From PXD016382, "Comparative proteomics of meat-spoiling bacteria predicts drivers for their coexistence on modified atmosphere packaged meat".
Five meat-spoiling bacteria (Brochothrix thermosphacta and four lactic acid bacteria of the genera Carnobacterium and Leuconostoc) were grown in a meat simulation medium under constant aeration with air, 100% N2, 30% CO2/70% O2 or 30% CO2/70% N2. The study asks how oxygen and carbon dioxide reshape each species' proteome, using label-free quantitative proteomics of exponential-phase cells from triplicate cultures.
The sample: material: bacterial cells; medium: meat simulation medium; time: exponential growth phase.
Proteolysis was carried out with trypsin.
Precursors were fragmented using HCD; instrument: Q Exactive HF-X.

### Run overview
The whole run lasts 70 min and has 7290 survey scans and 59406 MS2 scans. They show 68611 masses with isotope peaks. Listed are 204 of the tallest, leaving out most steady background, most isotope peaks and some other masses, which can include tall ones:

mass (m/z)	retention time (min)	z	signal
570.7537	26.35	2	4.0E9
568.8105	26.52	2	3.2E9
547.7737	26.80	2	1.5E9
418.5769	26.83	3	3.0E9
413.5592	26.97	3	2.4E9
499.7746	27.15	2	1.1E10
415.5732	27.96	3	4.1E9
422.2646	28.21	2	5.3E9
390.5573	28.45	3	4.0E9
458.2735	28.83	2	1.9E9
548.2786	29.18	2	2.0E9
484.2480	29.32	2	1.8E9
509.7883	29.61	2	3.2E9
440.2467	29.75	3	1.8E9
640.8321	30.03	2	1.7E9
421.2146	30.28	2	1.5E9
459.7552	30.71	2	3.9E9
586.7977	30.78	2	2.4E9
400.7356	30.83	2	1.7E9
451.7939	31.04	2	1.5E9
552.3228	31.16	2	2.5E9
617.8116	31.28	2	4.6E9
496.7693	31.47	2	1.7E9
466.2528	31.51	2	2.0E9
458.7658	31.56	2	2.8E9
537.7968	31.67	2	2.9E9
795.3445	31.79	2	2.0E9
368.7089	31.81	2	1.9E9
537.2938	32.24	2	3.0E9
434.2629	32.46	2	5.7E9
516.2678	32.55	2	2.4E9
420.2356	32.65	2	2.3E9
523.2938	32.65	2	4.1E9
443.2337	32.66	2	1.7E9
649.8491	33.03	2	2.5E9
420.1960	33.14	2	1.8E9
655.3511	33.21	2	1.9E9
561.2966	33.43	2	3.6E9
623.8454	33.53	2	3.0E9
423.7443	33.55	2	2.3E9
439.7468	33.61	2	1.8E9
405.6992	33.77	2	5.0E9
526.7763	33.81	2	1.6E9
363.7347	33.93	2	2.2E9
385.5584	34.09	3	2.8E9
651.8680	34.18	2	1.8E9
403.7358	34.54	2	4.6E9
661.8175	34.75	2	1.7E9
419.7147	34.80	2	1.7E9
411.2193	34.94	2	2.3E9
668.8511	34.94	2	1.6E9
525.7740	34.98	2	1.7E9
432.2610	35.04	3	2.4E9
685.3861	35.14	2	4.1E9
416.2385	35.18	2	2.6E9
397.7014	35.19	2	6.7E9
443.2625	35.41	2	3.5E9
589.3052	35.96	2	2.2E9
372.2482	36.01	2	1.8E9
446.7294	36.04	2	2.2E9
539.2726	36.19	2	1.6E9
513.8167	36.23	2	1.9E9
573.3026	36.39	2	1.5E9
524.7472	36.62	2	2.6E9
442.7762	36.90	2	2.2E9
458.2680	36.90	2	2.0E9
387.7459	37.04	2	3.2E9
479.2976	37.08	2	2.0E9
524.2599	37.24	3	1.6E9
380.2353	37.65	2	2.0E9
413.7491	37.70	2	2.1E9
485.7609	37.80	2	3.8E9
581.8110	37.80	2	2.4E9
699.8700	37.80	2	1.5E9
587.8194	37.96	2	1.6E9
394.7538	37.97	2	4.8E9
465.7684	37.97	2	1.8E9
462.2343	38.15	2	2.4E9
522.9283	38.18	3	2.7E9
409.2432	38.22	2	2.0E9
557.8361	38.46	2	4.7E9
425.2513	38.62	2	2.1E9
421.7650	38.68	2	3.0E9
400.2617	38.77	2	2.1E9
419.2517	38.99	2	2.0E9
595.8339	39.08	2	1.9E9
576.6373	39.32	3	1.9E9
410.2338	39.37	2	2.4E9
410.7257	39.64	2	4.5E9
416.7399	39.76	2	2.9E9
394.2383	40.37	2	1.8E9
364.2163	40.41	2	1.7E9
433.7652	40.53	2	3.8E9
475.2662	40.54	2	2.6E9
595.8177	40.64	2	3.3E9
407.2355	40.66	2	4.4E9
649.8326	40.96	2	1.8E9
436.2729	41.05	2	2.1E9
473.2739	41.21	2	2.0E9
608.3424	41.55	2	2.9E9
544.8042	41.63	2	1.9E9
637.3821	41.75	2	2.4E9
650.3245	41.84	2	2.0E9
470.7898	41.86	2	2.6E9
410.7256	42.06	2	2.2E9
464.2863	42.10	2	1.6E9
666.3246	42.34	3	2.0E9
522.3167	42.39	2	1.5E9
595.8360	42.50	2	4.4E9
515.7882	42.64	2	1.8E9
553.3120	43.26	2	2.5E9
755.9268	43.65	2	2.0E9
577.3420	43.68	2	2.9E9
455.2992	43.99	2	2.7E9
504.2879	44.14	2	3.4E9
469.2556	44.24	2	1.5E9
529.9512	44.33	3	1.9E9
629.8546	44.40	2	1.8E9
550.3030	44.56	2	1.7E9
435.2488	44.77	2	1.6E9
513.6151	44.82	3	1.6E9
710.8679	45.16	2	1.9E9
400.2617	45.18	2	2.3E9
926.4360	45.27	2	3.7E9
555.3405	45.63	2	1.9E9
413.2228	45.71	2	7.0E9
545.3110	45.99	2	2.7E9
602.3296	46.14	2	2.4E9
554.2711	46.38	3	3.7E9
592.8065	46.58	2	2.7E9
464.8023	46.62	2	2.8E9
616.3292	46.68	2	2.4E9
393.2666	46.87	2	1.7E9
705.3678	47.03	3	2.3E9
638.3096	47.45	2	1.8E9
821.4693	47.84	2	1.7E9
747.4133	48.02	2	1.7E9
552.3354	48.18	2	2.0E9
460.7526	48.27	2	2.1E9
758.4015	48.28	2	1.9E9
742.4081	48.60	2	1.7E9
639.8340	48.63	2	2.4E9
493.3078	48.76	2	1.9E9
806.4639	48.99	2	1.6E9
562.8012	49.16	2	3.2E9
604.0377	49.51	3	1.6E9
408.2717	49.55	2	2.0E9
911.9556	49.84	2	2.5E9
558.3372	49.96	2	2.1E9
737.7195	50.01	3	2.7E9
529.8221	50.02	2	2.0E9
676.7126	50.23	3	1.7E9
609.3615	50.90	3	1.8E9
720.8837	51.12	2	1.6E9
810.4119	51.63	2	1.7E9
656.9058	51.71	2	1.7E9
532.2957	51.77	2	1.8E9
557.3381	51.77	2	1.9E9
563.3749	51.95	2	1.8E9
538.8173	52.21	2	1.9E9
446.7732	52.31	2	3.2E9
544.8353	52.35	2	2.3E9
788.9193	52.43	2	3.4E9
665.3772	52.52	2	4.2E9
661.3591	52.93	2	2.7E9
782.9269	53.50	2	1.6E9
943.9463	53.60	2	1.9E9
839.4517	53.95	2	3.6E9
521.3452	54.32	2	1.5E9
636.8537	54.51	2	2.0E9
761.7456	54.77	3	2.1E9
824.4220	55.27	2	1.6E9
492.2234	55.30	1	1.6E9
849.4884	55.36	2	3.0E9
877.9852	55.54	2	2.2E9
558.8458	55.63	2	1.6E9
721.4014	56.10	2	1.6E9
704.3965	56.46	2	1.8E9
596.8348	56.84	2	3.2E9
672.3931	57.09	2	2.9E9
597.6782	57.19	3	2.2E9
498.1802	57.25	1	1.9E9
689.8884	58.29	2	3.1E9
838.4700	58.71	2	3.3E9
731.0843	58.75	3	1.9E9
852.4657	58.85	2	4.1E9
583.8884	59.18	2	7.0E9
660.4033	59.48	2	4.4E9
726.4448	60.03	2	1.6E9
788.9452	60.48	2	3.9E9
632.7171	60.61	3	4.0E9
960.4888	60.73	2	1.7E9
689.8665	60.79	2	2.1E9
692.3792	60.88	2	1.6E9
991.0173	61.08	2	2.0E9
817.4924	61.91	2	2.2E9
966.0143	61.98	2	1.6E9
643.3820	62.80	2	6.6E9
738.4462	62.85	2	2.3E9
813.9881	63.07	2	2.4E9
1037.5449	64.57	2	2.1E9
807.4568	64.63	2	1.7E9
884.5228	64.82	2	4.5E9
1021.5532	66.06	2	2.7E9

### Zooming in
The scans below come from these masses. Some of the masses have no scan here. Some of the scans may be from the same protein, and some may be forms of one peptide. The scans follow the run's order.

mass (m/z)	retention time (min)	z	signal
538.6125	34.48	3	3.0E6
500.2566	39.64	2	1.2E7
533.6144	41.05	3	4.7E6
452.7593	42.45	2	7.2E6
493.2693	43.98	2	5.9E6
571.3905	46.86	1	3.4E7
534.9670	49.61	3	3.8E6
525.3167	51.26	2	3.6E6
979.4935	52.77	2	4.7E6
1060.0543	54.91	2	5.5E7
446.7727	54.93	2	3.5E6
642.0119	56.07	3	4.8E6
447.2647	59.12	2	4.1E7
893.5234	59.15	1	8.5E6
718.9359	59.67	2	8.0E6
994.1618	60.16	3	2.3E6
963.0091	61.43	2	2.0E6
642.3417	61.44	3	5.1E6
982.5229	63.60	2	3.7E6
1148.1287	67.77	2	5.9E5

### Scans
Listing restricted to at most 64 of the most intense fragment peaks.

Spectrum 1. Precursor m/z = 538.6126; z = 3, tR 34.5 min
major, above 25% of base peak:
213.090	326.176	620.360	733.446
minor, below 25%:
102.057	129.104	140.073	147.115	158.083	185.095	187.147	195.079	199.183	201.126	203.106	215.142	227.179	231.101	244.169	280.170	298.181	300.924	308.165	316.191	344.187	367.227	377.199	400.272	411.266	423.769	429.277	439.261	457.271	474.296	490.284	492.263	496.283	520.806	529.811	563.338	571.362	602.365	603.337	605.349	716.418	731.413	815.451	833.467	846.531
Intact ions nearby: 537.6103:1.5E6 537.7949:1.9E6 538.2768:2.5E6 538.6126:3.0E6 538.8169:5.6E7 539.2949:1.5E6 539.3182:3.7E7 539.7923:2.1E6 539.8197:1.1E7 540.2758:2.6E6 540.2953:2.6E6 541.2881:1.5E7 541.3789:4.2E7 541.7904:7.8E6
Possible sequences:
- VMHEVGQNM[Oxidation]PVSLR picked at isotope +1, 0.40
- VM[Oxidation]HEVGQNMPVSLR picked at isotope +1, 0.10
- something unlisted, 0.50
Same sequence; the site is what is uncertain.
Protein: L-serine dehydratase (sdaAA, A0A1D2LXS2), if the peptide is right
Peak labels (first sequence): 457.271 y4-17 | 474.296 y4 | 571.362 y5

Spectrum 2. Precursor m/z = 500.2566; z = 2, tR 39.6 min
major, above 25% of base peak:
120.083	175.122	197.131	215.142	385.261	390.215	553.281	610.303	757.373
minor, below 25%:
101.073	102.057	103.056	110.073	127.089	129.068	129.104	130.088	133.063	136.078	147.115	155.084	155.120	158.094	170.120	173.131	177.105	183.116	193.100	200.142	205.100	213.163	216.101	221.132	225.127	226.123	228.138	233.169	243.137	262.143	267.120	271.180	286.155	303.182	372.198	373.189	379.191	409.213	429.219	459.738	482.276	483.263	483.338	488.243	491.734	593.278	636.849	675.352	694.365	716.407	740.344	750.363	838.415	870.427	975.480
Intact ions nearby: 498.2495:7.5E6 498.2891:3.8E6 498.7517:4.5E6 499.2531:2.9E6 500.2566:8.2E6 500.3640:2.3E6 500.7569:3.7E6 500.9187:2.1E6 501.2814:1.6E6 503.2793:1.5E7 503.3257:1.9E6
Possible sequences:
- EIFGYSQR, 0.99
Protein: L-serine dehydratase (sdaAA, A0A1D2LXS2)
Peak labels: 101.073 imm. Q | 102.057 a1 | 120.083 imm. F | 136.078 imm. Y | 158.094 y1-17 | 175.122 y1 | 177.105 internal FG-28 | 205.100 internal FG | 215.142 a2 | 216.101 internal SQ | 225.127 b2-18 | 243.137 b2 | 286.155 y2-17 | 303.182 y2 | 372.198 b3-18 | 373.189 y3-17 | 379.191 y6(2+) | 390.215 y3 | 429.219 b4-18 | 553.281 y4 | 593.278 y5-17 | 610.303 y5 | 740.344 y6-17 | 757.373 y6

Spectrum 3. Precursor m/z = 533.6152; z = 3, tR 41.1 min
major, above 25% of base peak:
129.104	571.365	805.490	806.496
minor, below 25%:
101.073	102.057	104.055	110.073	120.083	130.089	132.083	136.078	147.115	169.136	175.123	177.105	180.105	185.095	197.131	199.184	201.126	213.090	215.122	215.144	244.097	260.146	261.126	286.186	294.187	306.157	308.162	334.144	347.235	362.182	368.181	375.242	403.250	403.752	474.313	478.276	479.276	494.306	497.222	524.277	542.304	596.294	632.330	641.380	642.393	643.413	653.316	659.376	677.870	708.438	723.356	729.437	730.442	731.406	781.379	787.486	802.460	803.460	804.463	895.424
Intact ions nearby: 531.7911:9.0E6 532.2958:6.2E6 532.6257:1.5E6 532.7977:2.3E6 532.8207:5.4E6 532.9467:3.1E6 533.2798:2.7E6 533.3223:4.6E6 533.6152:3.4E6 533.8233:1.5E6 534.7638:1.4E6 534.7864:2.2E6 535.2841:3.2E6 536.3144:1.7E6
Possible sequences:
- VMHEVGQNMPVSLR picked at isotope +2, 0.99
Protein: L-serine dehydratase (sdaAA, A0A1D2LXS2)
Peak labels: 101.073 imm. Q | 102.057 imm. E | 104.055 imm. M | 110.073 imm. H | 175.123 y1 | 286.186 y5(2+) | 368.181 b3 | 375.242 y3 | 474.313 y4 | 497.222 b4 | 571.365 y5 | 596.294 b5 | 653.316 b6 | 781.379 b7 | 895.424 b8

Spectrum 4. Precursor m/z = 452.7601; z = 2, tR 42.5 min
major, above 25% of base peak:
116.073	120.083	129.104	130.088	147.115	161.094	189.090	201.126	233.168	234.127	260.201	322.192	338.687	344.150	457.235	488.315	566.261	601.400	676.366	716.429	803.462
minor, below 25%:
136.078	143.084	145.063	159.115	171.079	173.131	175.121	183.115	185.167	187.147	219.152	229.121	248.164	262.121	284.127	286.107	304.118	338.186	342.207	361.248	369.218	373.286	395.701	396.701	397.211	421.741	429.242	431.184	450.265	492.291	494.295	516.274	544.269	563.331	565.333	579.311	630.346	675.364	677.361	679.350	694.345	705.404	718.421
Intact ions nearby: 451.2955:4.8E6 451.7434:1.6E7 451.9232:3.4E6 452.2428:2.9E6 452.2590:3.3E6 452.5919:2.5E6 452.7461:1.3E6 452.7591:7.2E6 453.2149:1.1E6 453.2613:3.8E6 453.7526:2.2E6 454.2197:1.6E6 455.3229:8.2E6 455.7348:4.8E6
Possible sequences:
- TSDIDLIK, 0.99
Protein: YdbS-like PH domain-containing protein (BTBSAS_10297, A0A2X0QCS3)
Peak labels: 129.104 y1-18 | 130.088 y1-17 | 147.115 y1 | 161.094 a2 | 171.079 b2-18 | 189.090 b2 | 260.201 y2 | 286.107 b3-18 | 304.118 b3 | 342.207 internal IDL | 344.150 internal DID | 373.286 y3 | 431.184 internal SDID | 457.235 internal DIDL | 488.315 y4 | 601.400 y5 | 716.429 y6 | 803.462 y7

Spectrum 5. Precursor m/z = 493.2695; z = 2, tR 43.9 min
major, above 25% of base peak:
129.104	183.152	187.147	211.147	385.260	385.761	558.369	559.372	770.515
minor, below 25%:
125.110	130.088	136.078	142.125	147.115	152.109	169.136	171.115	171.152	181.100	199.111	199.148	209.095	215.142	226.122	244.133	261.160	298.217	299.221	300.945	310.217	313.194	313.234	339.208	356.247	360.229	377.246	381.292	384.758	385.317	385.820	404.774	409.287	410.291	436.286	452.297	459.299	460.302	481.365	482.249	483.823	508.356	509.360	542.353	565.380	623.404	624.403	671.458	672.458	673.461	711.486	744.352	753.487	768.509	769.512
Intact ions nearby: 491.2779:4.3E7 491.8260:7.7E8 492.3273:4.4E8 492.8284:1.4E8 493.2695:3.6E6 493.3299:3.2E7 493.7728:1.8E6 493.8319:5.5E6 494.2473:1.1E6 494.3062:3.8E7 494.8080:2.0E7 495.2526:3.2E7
Possible sequences: unidentified

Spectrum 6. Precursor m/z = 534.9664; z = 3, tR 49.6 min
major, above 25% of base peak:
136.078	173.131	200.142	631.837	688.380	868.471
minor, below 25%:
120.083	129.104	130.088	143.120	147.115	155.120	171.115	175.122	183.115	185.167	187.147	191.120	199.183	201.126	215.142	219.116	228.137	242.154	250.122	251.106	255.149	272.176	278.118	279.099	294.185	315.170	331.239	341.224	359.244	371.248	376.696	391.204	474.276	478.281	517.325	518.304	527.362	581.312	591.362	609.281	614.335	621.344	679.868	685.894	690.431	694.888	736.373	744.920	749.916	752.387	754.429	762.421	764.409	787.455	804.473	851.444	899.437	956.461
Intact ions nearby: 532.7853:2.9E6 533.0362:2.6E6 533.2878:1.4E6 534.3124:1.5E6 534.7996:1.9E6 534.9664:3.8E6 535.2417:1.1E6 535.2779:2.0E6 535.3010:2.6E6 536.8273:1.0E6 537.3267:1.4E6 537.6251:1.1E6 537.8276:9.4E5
Possible sequences:
- NLLTYLRN[Deamidated]NEVPR, 0.95
Protein: Small ribosomal subunit protein uS15 (rpsO, A0A1D2JQP6)
Peak labels: 136.078 imm. Y | 175.122 y1 | 200.142 a2 | 228.137 b2 | 255.149 y2-17 | 272.176 y2 | 341.224 b3 | 371.248 y3 | 581.312 y9(2+) | 614.335 y5 | 631.837 y10(2+) | 679.868 y11-17(2+) | 688.380 y11(2+) | 744.920 y12(2+)

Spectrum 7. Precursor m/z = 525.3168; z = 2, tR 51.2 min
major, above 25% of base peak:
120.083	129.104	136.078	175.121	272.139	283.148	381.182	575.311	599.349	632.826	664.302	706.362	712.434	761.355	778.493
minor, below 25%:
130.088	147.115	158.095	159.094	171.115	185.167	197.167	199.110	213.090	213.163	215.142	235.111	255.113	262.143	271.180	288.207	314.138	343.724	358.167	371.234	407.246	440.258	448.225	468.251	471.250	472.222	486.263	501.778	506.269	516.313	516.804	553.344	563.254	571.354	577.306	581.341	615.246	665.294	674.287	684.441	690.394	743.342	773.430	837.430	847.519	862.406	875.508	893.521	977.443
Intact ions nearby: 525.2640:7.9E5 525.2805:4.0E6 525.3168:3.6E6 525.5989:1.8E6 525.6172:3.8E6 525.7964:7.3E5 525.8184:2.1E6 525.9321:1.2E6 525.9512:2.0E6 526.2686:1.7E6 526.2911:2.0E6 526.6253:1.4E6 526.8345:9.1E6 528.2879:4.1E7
Possible sequences:
- RN[Deamidated]LLTYLR, 0.99
Protein: Small ribosomal subunit protein uS15 (rpsO, A0A1D2JQP6)
Peak labels: 136.078 imm. Y | 158.095 y1-17 | 175.121 y1 | 255.113 b2-17 | 271.180 y2-17 | 272.139 b2 | 288.207 y2 | 516.313 parent-18(2+) | 516.804 parent-17(2+) | 778.493 y6 | 847.519 a7 | 875.508 b7 | 893.521 y7

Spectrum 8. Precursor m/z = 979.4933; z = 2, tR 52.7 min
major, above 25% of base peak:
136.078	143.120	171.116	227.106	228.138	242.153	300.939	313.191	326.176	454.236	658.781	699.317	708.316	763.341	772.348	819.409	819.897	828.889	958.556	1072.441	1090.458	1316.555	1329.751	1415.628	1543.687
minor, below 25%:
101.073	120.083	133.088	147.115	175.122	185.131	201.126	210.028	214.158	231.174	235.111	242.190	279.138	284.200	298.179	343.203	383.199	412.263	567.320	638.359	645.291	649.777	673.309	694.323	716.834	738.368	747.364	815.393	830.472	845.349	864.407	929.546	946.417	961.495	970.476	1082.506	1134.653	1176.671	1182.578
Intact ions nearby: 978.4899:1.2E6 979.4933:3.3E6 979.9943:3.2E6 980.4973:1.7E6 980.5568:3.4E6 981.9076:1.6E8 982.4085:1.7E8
Possible sequences:
- AYATHEGDTGSPEVQIAVL, 0.90
Protein: Small ribosomal subunit protein uS15 (rpsO, A0A1D2JQP6)
Peak labels: 101.073 imm. Q | 136.078 imm. Y | 231.174 y2 | 235.111 b2 | 284.200 y3-18 | 313.191 internal QIA | 326.176 internal PEV | 412.263 internal VQIA | 454.236 internal PEVQ | 567.320 internal PEVQI | 638.359 internal PEVQIA | 649.777 b13-18(2+) | 658.781 b13(2+) | 673.309 b6 | 699.317 b14-18(2+) | 708.316 b14(2+) | 763.341 b15-18(2+) | 772.348 b15(2+) | 828.889 b16(2+) | 845.349 b8 | 864.407 b17(2+) | 1072.441 b11-18 | 1090.458 b11 | 1316.555 b13 | 1415.628 b14 | 1543.687 b15

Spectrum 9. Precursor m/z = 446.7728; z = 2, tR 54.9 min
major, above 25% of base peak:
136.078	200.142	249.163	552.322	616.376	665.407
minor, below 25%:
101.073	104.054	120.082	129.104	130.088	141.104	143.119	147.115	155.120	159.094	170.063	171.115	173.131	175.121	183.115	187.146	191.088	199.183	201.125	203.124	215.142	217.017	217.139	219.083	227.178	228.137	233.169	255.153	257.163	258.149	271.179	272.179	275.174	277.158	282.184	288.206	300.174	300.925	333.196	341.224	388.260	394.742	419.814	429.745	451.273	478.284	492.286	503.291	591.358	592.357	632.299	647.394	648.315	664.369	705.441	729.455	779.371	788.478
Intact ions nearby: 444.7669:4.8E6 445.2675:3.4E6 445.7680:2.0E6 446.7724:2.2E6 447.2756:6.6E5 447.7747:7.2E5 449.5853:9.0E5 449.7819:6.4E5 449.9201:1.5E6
Relative to scan 6, the neutral mass is about 710.35 Da lighter. Shared peaks include that scan's b2, b3 and y1.
Possible sequences:
- NLLTYLR, 0.95
Protein: Small ribosomal subunit protein uS15 (rpsO, A0A1D2JQP6)
Peak labels: 136.078 imm. Y | 175.121 y1 | 187.146 internal LT-28 | 199.183 internal LL-28 | 200.142 a2 | 215.142 internal LT | 227.178 internal LL | 228.137 b2 | 249.163 internal YL-28 | 271.179 y2-17 | 277.158 internal YL | 288.206 y2 | 341.224 b3 | 451.273 y3 | 552.322 y4 | 647.394 y5-18 | 665.407 y5

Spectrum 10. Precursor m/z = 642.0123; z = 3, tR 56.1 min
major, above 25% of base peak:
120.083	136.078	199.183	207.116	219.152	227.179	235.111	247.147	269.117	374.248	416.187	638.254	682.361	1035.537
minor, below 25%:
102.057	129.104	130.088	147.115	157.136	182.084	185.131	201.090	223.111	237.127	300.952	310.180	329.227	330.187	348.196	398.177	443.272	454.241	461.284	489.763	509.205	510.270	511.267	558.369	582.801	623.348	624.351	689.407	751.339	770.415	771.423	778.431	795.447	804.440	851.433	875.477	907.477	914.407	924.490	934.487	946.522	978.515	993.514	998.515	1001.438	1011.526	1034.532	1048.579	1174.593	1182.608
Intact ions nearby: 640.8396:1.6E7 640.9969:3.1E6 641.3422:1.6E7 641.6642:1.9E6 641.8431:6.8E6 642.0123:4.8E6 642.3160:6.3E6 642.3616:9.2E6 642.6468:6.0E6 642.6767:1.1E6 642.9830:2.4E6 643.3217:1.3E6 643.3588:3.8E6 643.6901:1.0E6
Possible sequences:
- NGLHALTAEAAADMALAGVK, 0.90
Protein: L-serine dehydratase (sdaAA, A0A1D2LXS2)
Peak labels: 102.057 imm. E | 129.104 y1-18 | 130.088 y1-17 | 147.115 y1 | 374.248 y4 | 454.241 b9(2+) | 489.763 b10(2+) | 558.369 y6 | 689.407 y7 | 778.431 b8 | 804.440 y8 | 875.477 y9 | 907.477 b9 | 946.522 y10 | 978.515 b10
Likely co-fragmented peptide: VFTYFLAEYK (2+, m/z 640.84): 247.147 b2 | 310.180 y2 | 348.196 b3 | 623.348 y5 | 770.415 y6 | 771.423 b6 | 1034.532 y8

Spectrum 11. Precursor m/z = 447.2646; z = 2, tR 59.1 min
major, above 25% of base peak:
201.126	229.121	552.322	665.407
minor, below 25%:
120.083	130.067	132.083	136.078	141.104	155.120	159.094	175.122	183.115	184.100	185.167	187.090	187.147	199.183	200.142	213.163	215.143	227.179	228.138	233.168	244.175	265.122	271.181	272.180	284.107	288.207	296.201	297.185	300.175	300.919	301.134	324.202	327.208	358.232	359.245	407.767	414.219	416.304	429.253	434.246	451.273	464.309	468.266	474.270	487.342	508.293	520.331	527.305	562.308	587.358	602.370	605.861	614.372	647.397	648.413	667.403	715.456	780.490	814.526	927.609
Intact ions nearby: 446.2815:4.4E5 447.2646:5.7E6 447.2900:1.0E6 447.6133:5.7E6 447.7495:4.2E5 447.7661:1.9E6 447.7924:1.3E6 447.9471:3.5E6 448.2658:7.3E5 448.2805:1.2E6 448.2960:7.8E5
Compared with scan 9, the neutral mass is about 0.98 Da heavier. The peaks in common include scan 9's y1, y2, y3, y4 and y5. Moved by the same mass: scan 9's b2 to 229.121.
Possible sequences:
- N[Deamidated]LLTYLR, 0.98
Protein: Small ribosomal subunit protein uS15 (rpsO, A0A1D2JQP6)
Peak labels: 136.078 imm. Y | 175.122 y1 | 187.147 internal LT-28 | 199.183 internal LL-28 | 201.126 a2 | 215.143 internal LT | 227.179 internal LL | 229.121 b2 | 265.122 internal TY | 271.181 y2-17 | 288.207 y2 | 324.202 y5-18(2+) | 434.246 y3-17 | 451.273 y3 | 552.322 y4 | 647.397 y5-18 | 665.407 y5

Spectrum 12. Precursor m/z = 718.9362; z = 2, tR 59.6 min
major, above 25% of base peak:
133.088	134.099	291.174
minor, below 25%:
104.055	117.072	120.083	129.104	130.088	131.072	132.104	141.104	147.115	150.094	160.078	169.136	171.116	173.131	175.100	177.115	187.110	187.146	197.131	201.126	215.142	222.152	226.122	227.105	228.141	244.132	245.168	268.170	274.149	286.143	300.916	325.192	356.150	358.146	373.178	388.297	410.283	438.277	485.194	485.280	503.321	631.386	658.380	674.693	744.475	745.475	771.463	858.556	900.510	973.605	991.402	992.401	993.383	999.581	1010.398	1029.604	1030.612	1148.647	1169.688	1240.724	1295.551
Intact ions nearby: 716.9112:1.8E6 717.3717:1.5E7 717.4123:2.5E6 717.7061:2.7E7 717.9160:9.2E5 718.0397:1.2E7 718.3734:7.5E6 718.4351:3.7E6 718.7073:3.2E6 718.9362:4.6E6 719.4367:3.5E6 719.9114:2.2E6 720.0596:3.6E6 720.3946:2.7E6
Possible sequences:
- PVAGLVEIPC[Carbamidomethyl]IIR, 0.75
- something unlisted, 0.25
Protein: L-serine dehydratase (sdaAA, A0A1D2LXS2), if the peptide is right
Peak labels: 169.136 a2 | 197.131 b2 | 268.170 b3 | 325.192 b4 | 410.283 a5 | 438.277 b5 | 658.380 y5 | 771.463 y6 | 900.510 y7 | 999.581 y8 | 1169.688 y10 | 1240.724 y11

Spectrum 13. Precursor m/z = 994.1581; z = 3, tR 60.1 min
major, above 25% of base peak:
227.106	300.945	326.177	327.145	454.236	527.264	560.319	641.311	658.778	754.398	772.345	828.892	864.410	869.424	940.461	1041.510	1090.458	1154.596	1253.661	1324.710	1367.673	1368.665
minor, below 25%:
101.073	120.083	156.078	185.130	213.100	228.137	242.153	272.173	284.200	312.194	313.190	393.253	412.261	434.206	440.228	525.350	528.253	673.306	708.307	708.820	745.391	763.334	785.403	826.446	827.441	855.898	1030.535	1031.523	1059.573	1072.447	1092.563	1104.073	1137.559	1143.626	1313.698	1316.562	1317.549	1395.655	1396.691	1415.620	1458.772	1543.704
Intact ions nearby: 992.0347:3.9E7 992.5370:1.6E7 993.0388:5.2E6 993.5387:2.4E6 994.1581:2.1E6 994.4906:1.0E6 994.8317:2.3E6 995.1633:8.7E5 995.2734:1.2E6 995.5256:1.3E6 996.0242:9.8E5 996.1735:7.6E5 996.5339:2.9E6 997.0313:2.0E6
Compared with scan 8, the neutral mass is about 1022.48 Da heavier. Recurring here: that scan's b13, b13(2+), b14, b14(2+), b15, b15(2+), b16(2+) and b17(2+). Moved by the same mass: that scan's y2 to 1253.661 (y12 here).
Possible sequences:
- AYATHEGDTGSPEVQIAVLTADINSLNGH, 0.99
Protein: Small ribosomal subunit protein uS15 (rpsO, A0A1D2JQP6)
Peak labels: 101.073 imm. Q | 156.078 y1 | 185.130 internal IA | 213.100 y2 | 227.106 internal PE | 228.137 internal VQ | 242.153 internal QI | 284.200 internal IAV | 313.190 internal QIA | 326.177 internal PEV | 327.145 y3 | 412.261 internal VQIA | 440.228 y4 | 454.236 internal PEVQ | 527.264 y5 | 641.311 y6 | 658.778 b13(2+) | 673.306 b6 | 708.307 b14(2+) | 754.398 y7 | 763.334 b15-18(2+) | 772.345 b15(2+) | 828.892 b16(2+) | 855.898 b17-17(2+) | 864.410 b17(2+) | 869.424 y8 | 940.461 y9 | 1041.510 y10 | 1059.573 y21-18(2+) | 1072.447 b11-18 | 1090.458 b11 | 1137.559 y11-17 | 1154.596 y11 | 1253.661 y12 | 1316.562 b13 | 1324.710 y13 | 1415.620 b14 | 1543.704 b15

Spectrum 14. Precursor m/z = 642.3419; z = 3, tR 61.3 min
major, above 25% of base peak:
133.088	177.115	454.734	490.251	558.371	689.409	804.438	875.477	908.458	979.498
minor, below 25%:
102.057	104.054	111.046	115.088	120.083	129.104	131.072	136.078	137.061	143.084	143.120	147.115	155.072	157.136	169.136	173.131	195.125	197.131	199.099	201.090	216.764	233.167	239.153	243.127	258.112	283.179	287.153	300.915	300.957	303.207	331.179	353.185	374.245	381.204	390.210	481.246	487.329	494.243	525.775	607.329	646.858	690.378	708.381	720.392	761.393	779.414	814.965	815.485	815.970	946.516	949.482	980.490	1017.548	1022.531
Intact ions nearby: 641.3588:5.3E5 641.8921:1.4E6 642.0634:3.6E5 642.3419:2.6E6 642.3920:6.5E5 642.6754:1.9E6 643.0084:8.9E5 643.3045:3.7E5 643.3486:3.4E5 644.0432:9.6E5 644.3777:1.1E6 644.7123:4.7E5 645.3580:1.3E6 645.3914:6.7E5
Against scan 10, this peptide measures about 0.99 Da heavier. The peaks in common include scan 10's y1, y4, y6, y7, y8, y9 and y10. Shifted by that mass, divided by the ion's charge: scan 10's b8 to 779.414, b9 to 908.458, b9(2+) to 454.734, b10 to 979.498, b10(2+) to 490.251.
Possible sequences:
- N[Deamidated]GLHALTAEAAADMALAGVK, 0.95
Protein: L-serine dehydratase (sdaAA, A0A1D2LXS2)
Peak labels: 102.057 imm. E | 104.054 imm. M | 115.088 internal AA-28 | 129.104 y1-18 | 143.084 internal AA | 147.115 y1 | 201.090 internal AE | 258.112 internal AAD | 303.207 y3 | 374.245 y4 | 381.204 b8-18(2+) | 390.210 b8(2+) | 454.734 b9(2+) | 481.246 b10-18(2+) | 487.329 y5 | 490.251 b10(2+) | 494.243 b5 | 525.775 b11(2+) | 558.371 y6 | 607.329 b6 | 689.409 y7 | 708.381 b7 | 779.414 b8 | 804.438 y8 | 875.477 y9 | 908.458 b9 | 946.516 y10 | 979.498 b10 | 1017.548 y11

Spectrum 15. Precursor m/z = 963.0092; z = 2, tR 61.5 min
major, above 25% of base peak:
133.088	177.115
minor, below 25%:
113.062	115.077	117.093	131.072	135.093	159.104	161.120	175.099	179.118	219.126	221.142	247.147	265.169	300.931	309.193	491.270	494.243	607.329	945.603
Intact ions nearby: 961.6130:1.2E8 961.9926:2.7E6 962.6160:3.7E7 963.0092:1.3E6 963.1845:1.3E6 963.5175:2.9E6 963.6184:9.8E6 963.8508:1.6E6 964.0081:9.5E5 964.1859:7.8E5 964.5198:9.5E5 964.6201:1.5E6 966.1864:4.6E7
Possible sequences: no confident match

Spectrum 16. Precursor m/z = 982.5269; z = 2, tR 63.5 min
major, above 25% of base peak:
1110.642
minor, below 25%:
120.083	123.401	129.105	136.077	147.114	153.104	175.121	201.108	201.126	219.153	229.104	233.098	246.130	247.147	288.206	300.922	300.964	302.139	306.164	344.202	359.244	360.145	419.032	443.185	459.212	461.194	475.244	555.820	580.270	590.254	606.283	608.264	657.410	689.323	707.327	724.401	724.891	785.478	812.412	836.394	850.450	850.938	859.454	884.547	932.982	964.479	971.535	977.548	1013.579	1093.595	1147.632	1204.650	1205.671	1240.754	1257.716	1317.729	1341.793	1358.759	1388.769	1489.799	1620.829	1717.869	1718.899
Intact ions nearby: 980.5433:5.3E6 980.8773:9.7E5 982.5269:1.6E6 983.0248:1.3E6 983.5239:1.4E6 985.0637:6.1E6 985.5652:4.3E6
Possible sequences:
- VFPMMTFPEVQQGLALR, 0.99
Protein: YdbS-like PH domain-containing protein (BTBSAS_10297, A0A2X0QCS3)
Peak labels: 120.083 imm. F | 175.121 y1 | 201.108 internal PM-28 | 219.153 a2 | 229.104 internal PM | 233.098 internal MT | 247.147 b2 | 288.206 y2 | 344.202 b3 | 359.244 y3 | 360.145 internal PMM | 461.194 internal PMMT | 475.244 b4 | 555.820 y10(2+) | 606.283 b5 | 608.264 internal PMMTF | 657.410 y6 | 689.323 b6-18 | 707.327 b6 | 785.478 y7 | 836.394 b7-18 | 850.450 y15-18(2+) | 850.938 y15-17(2+) | 859.454 y15(2+) | 884.547 y8 | 932.982 y16(2+) | 1013.579 y9 | 1093.595 y10-17 | 1110.642 y10 | 1257.716 y11 | 1358.759 y12 | 1489.799 y13 | 1620.829 y14 | 1717.869 y15

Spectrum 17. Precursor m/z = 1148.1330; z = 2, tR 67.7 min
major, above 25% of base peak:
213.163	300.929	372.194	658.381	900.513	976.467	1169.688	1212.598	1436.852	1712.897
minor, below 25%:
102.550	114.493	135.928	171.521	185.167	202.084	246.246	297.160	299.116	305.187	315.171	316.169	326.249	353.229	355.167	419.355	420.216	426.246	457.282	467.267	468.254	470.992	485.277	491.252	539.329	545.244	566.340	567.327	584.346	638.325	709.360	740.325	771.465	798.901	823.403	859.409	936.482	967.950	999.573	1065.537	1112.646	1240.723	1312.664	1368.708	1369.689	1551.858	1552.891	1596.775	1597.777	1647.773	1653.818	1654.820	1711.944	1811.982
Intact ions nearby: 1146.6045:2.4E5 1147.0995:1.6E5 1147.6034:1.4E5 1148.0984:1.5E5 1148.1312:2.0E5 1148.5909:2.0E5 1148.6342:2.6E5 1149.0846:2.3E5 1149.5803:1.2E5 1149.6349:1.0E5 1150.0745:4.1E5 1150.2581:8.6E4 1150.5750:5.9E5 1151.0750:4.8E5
Possible sequences:
- NSLGLVC[Carbamidomethyl]DPVAGLVEIPC[Carbamidomethyl]IIR, 0.99
Protein: L-serine dehydratase (sdaAA, A0A1D2LXS2)
Peak labels: 185.167 internal LV-28 | 202.084 b2 | 213.163 internal LV | 297.160 b3-18 | 315.171 b3 | 355.167 b4-17 | 372.194 b4 | 457.282 a5 | 467.267 b5-18 | 468.254 b5-17 | 485.277 b5 | 566.340 b6-18 | 567.327 b6-17 | 584.346 b6 | 658.381 y5 | 771.465 y6 | 859.409 b8 | 900.513 y7 | 999.573 y8 | 1112.646 y9 | 1169.688 y10 | 1240.723 y11 | 1436.852 y13 | 1551.858 y14

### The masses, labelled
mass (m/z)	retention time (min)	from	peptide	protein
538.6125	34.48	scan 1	VMHEVGQNM[Oxidation]PVSLR picked at isotope +1 (only a guess)	sdaAA, if the peptide is right
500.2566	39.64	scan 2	EIFGYSQR	sdaAA
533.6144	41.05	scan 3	VMHEVGQNMPVSLR picked at isotope +2	sdaAA
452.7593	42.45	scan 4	TSDIDLIK	YdbS-like PH domain-containing protein (A0A2X0QCS3)
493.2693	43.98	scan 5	unknown	-
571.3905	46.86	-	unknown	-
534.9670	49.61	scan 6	NLLTYLRN[Deamidated]NEVPR	rpsO
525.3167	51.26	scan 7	RN[Deamidated]LLTYLR	rpsO
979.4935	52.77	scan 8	AYATHEGDTGSPEVQIAVL	rpsO
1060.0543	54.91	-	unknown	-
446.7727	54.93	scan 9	NLLTYLR	rpsO
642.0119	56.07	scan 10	NGLHALTAEAAADMALAGVK	sdaAA
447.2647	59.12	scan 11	N[Deamidated]LLTYLR	rpsO
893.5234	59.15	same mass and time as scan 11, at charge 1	N[Deamidated]LLTYLR	rpsO
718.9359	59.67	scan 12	PVAGLVEIPC[Carbamidomethyl]IIR (uncertain)	sdaAA, if the peptide is right
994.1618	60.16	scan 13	AYATHEGDTGSPEVQIAVLTADINSLNGH	rpsO
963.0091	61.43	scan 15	unknown	-
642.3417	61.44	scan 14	N[Deamidated]GLHALTAEAAADMALAGVK	sdaAA
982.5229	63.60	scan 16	VFPMMTFPEVQQGLALR	YdbS-like PH domain-containing protein (A0A2X0QCS3)
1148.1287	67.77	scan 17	NSLGLVC[Carbamidomethyl]DPVAGLVEIPC[Carbamidomethyl]IIR	sdaAA

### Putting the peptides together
- Scans 2, 3, 10, 14 and 17: 4 peptides of L-serine dehydratase (sdaAA, A0A1D2LXS2). These scans cover residues 204-244, 255-268 and 287-294 of its 300 residues. Scans 1 and 12 may belong here too.
- Scans 4 and 16: 2 peptides of YdbS-like PH domain-containing protein (BTBSAS_10297, A0A2X0QCS3). These scans cover residues 136-143 and 339-355 of its 485 residues.
- Scans 6, 7, 8, 9, 11 and 13: 5 peptides of Small ribosomal subunit protein uS15 (rpsO, A0A1D2JQP6). These scans cover residues 14-42 and 64-77 of its 89 residues.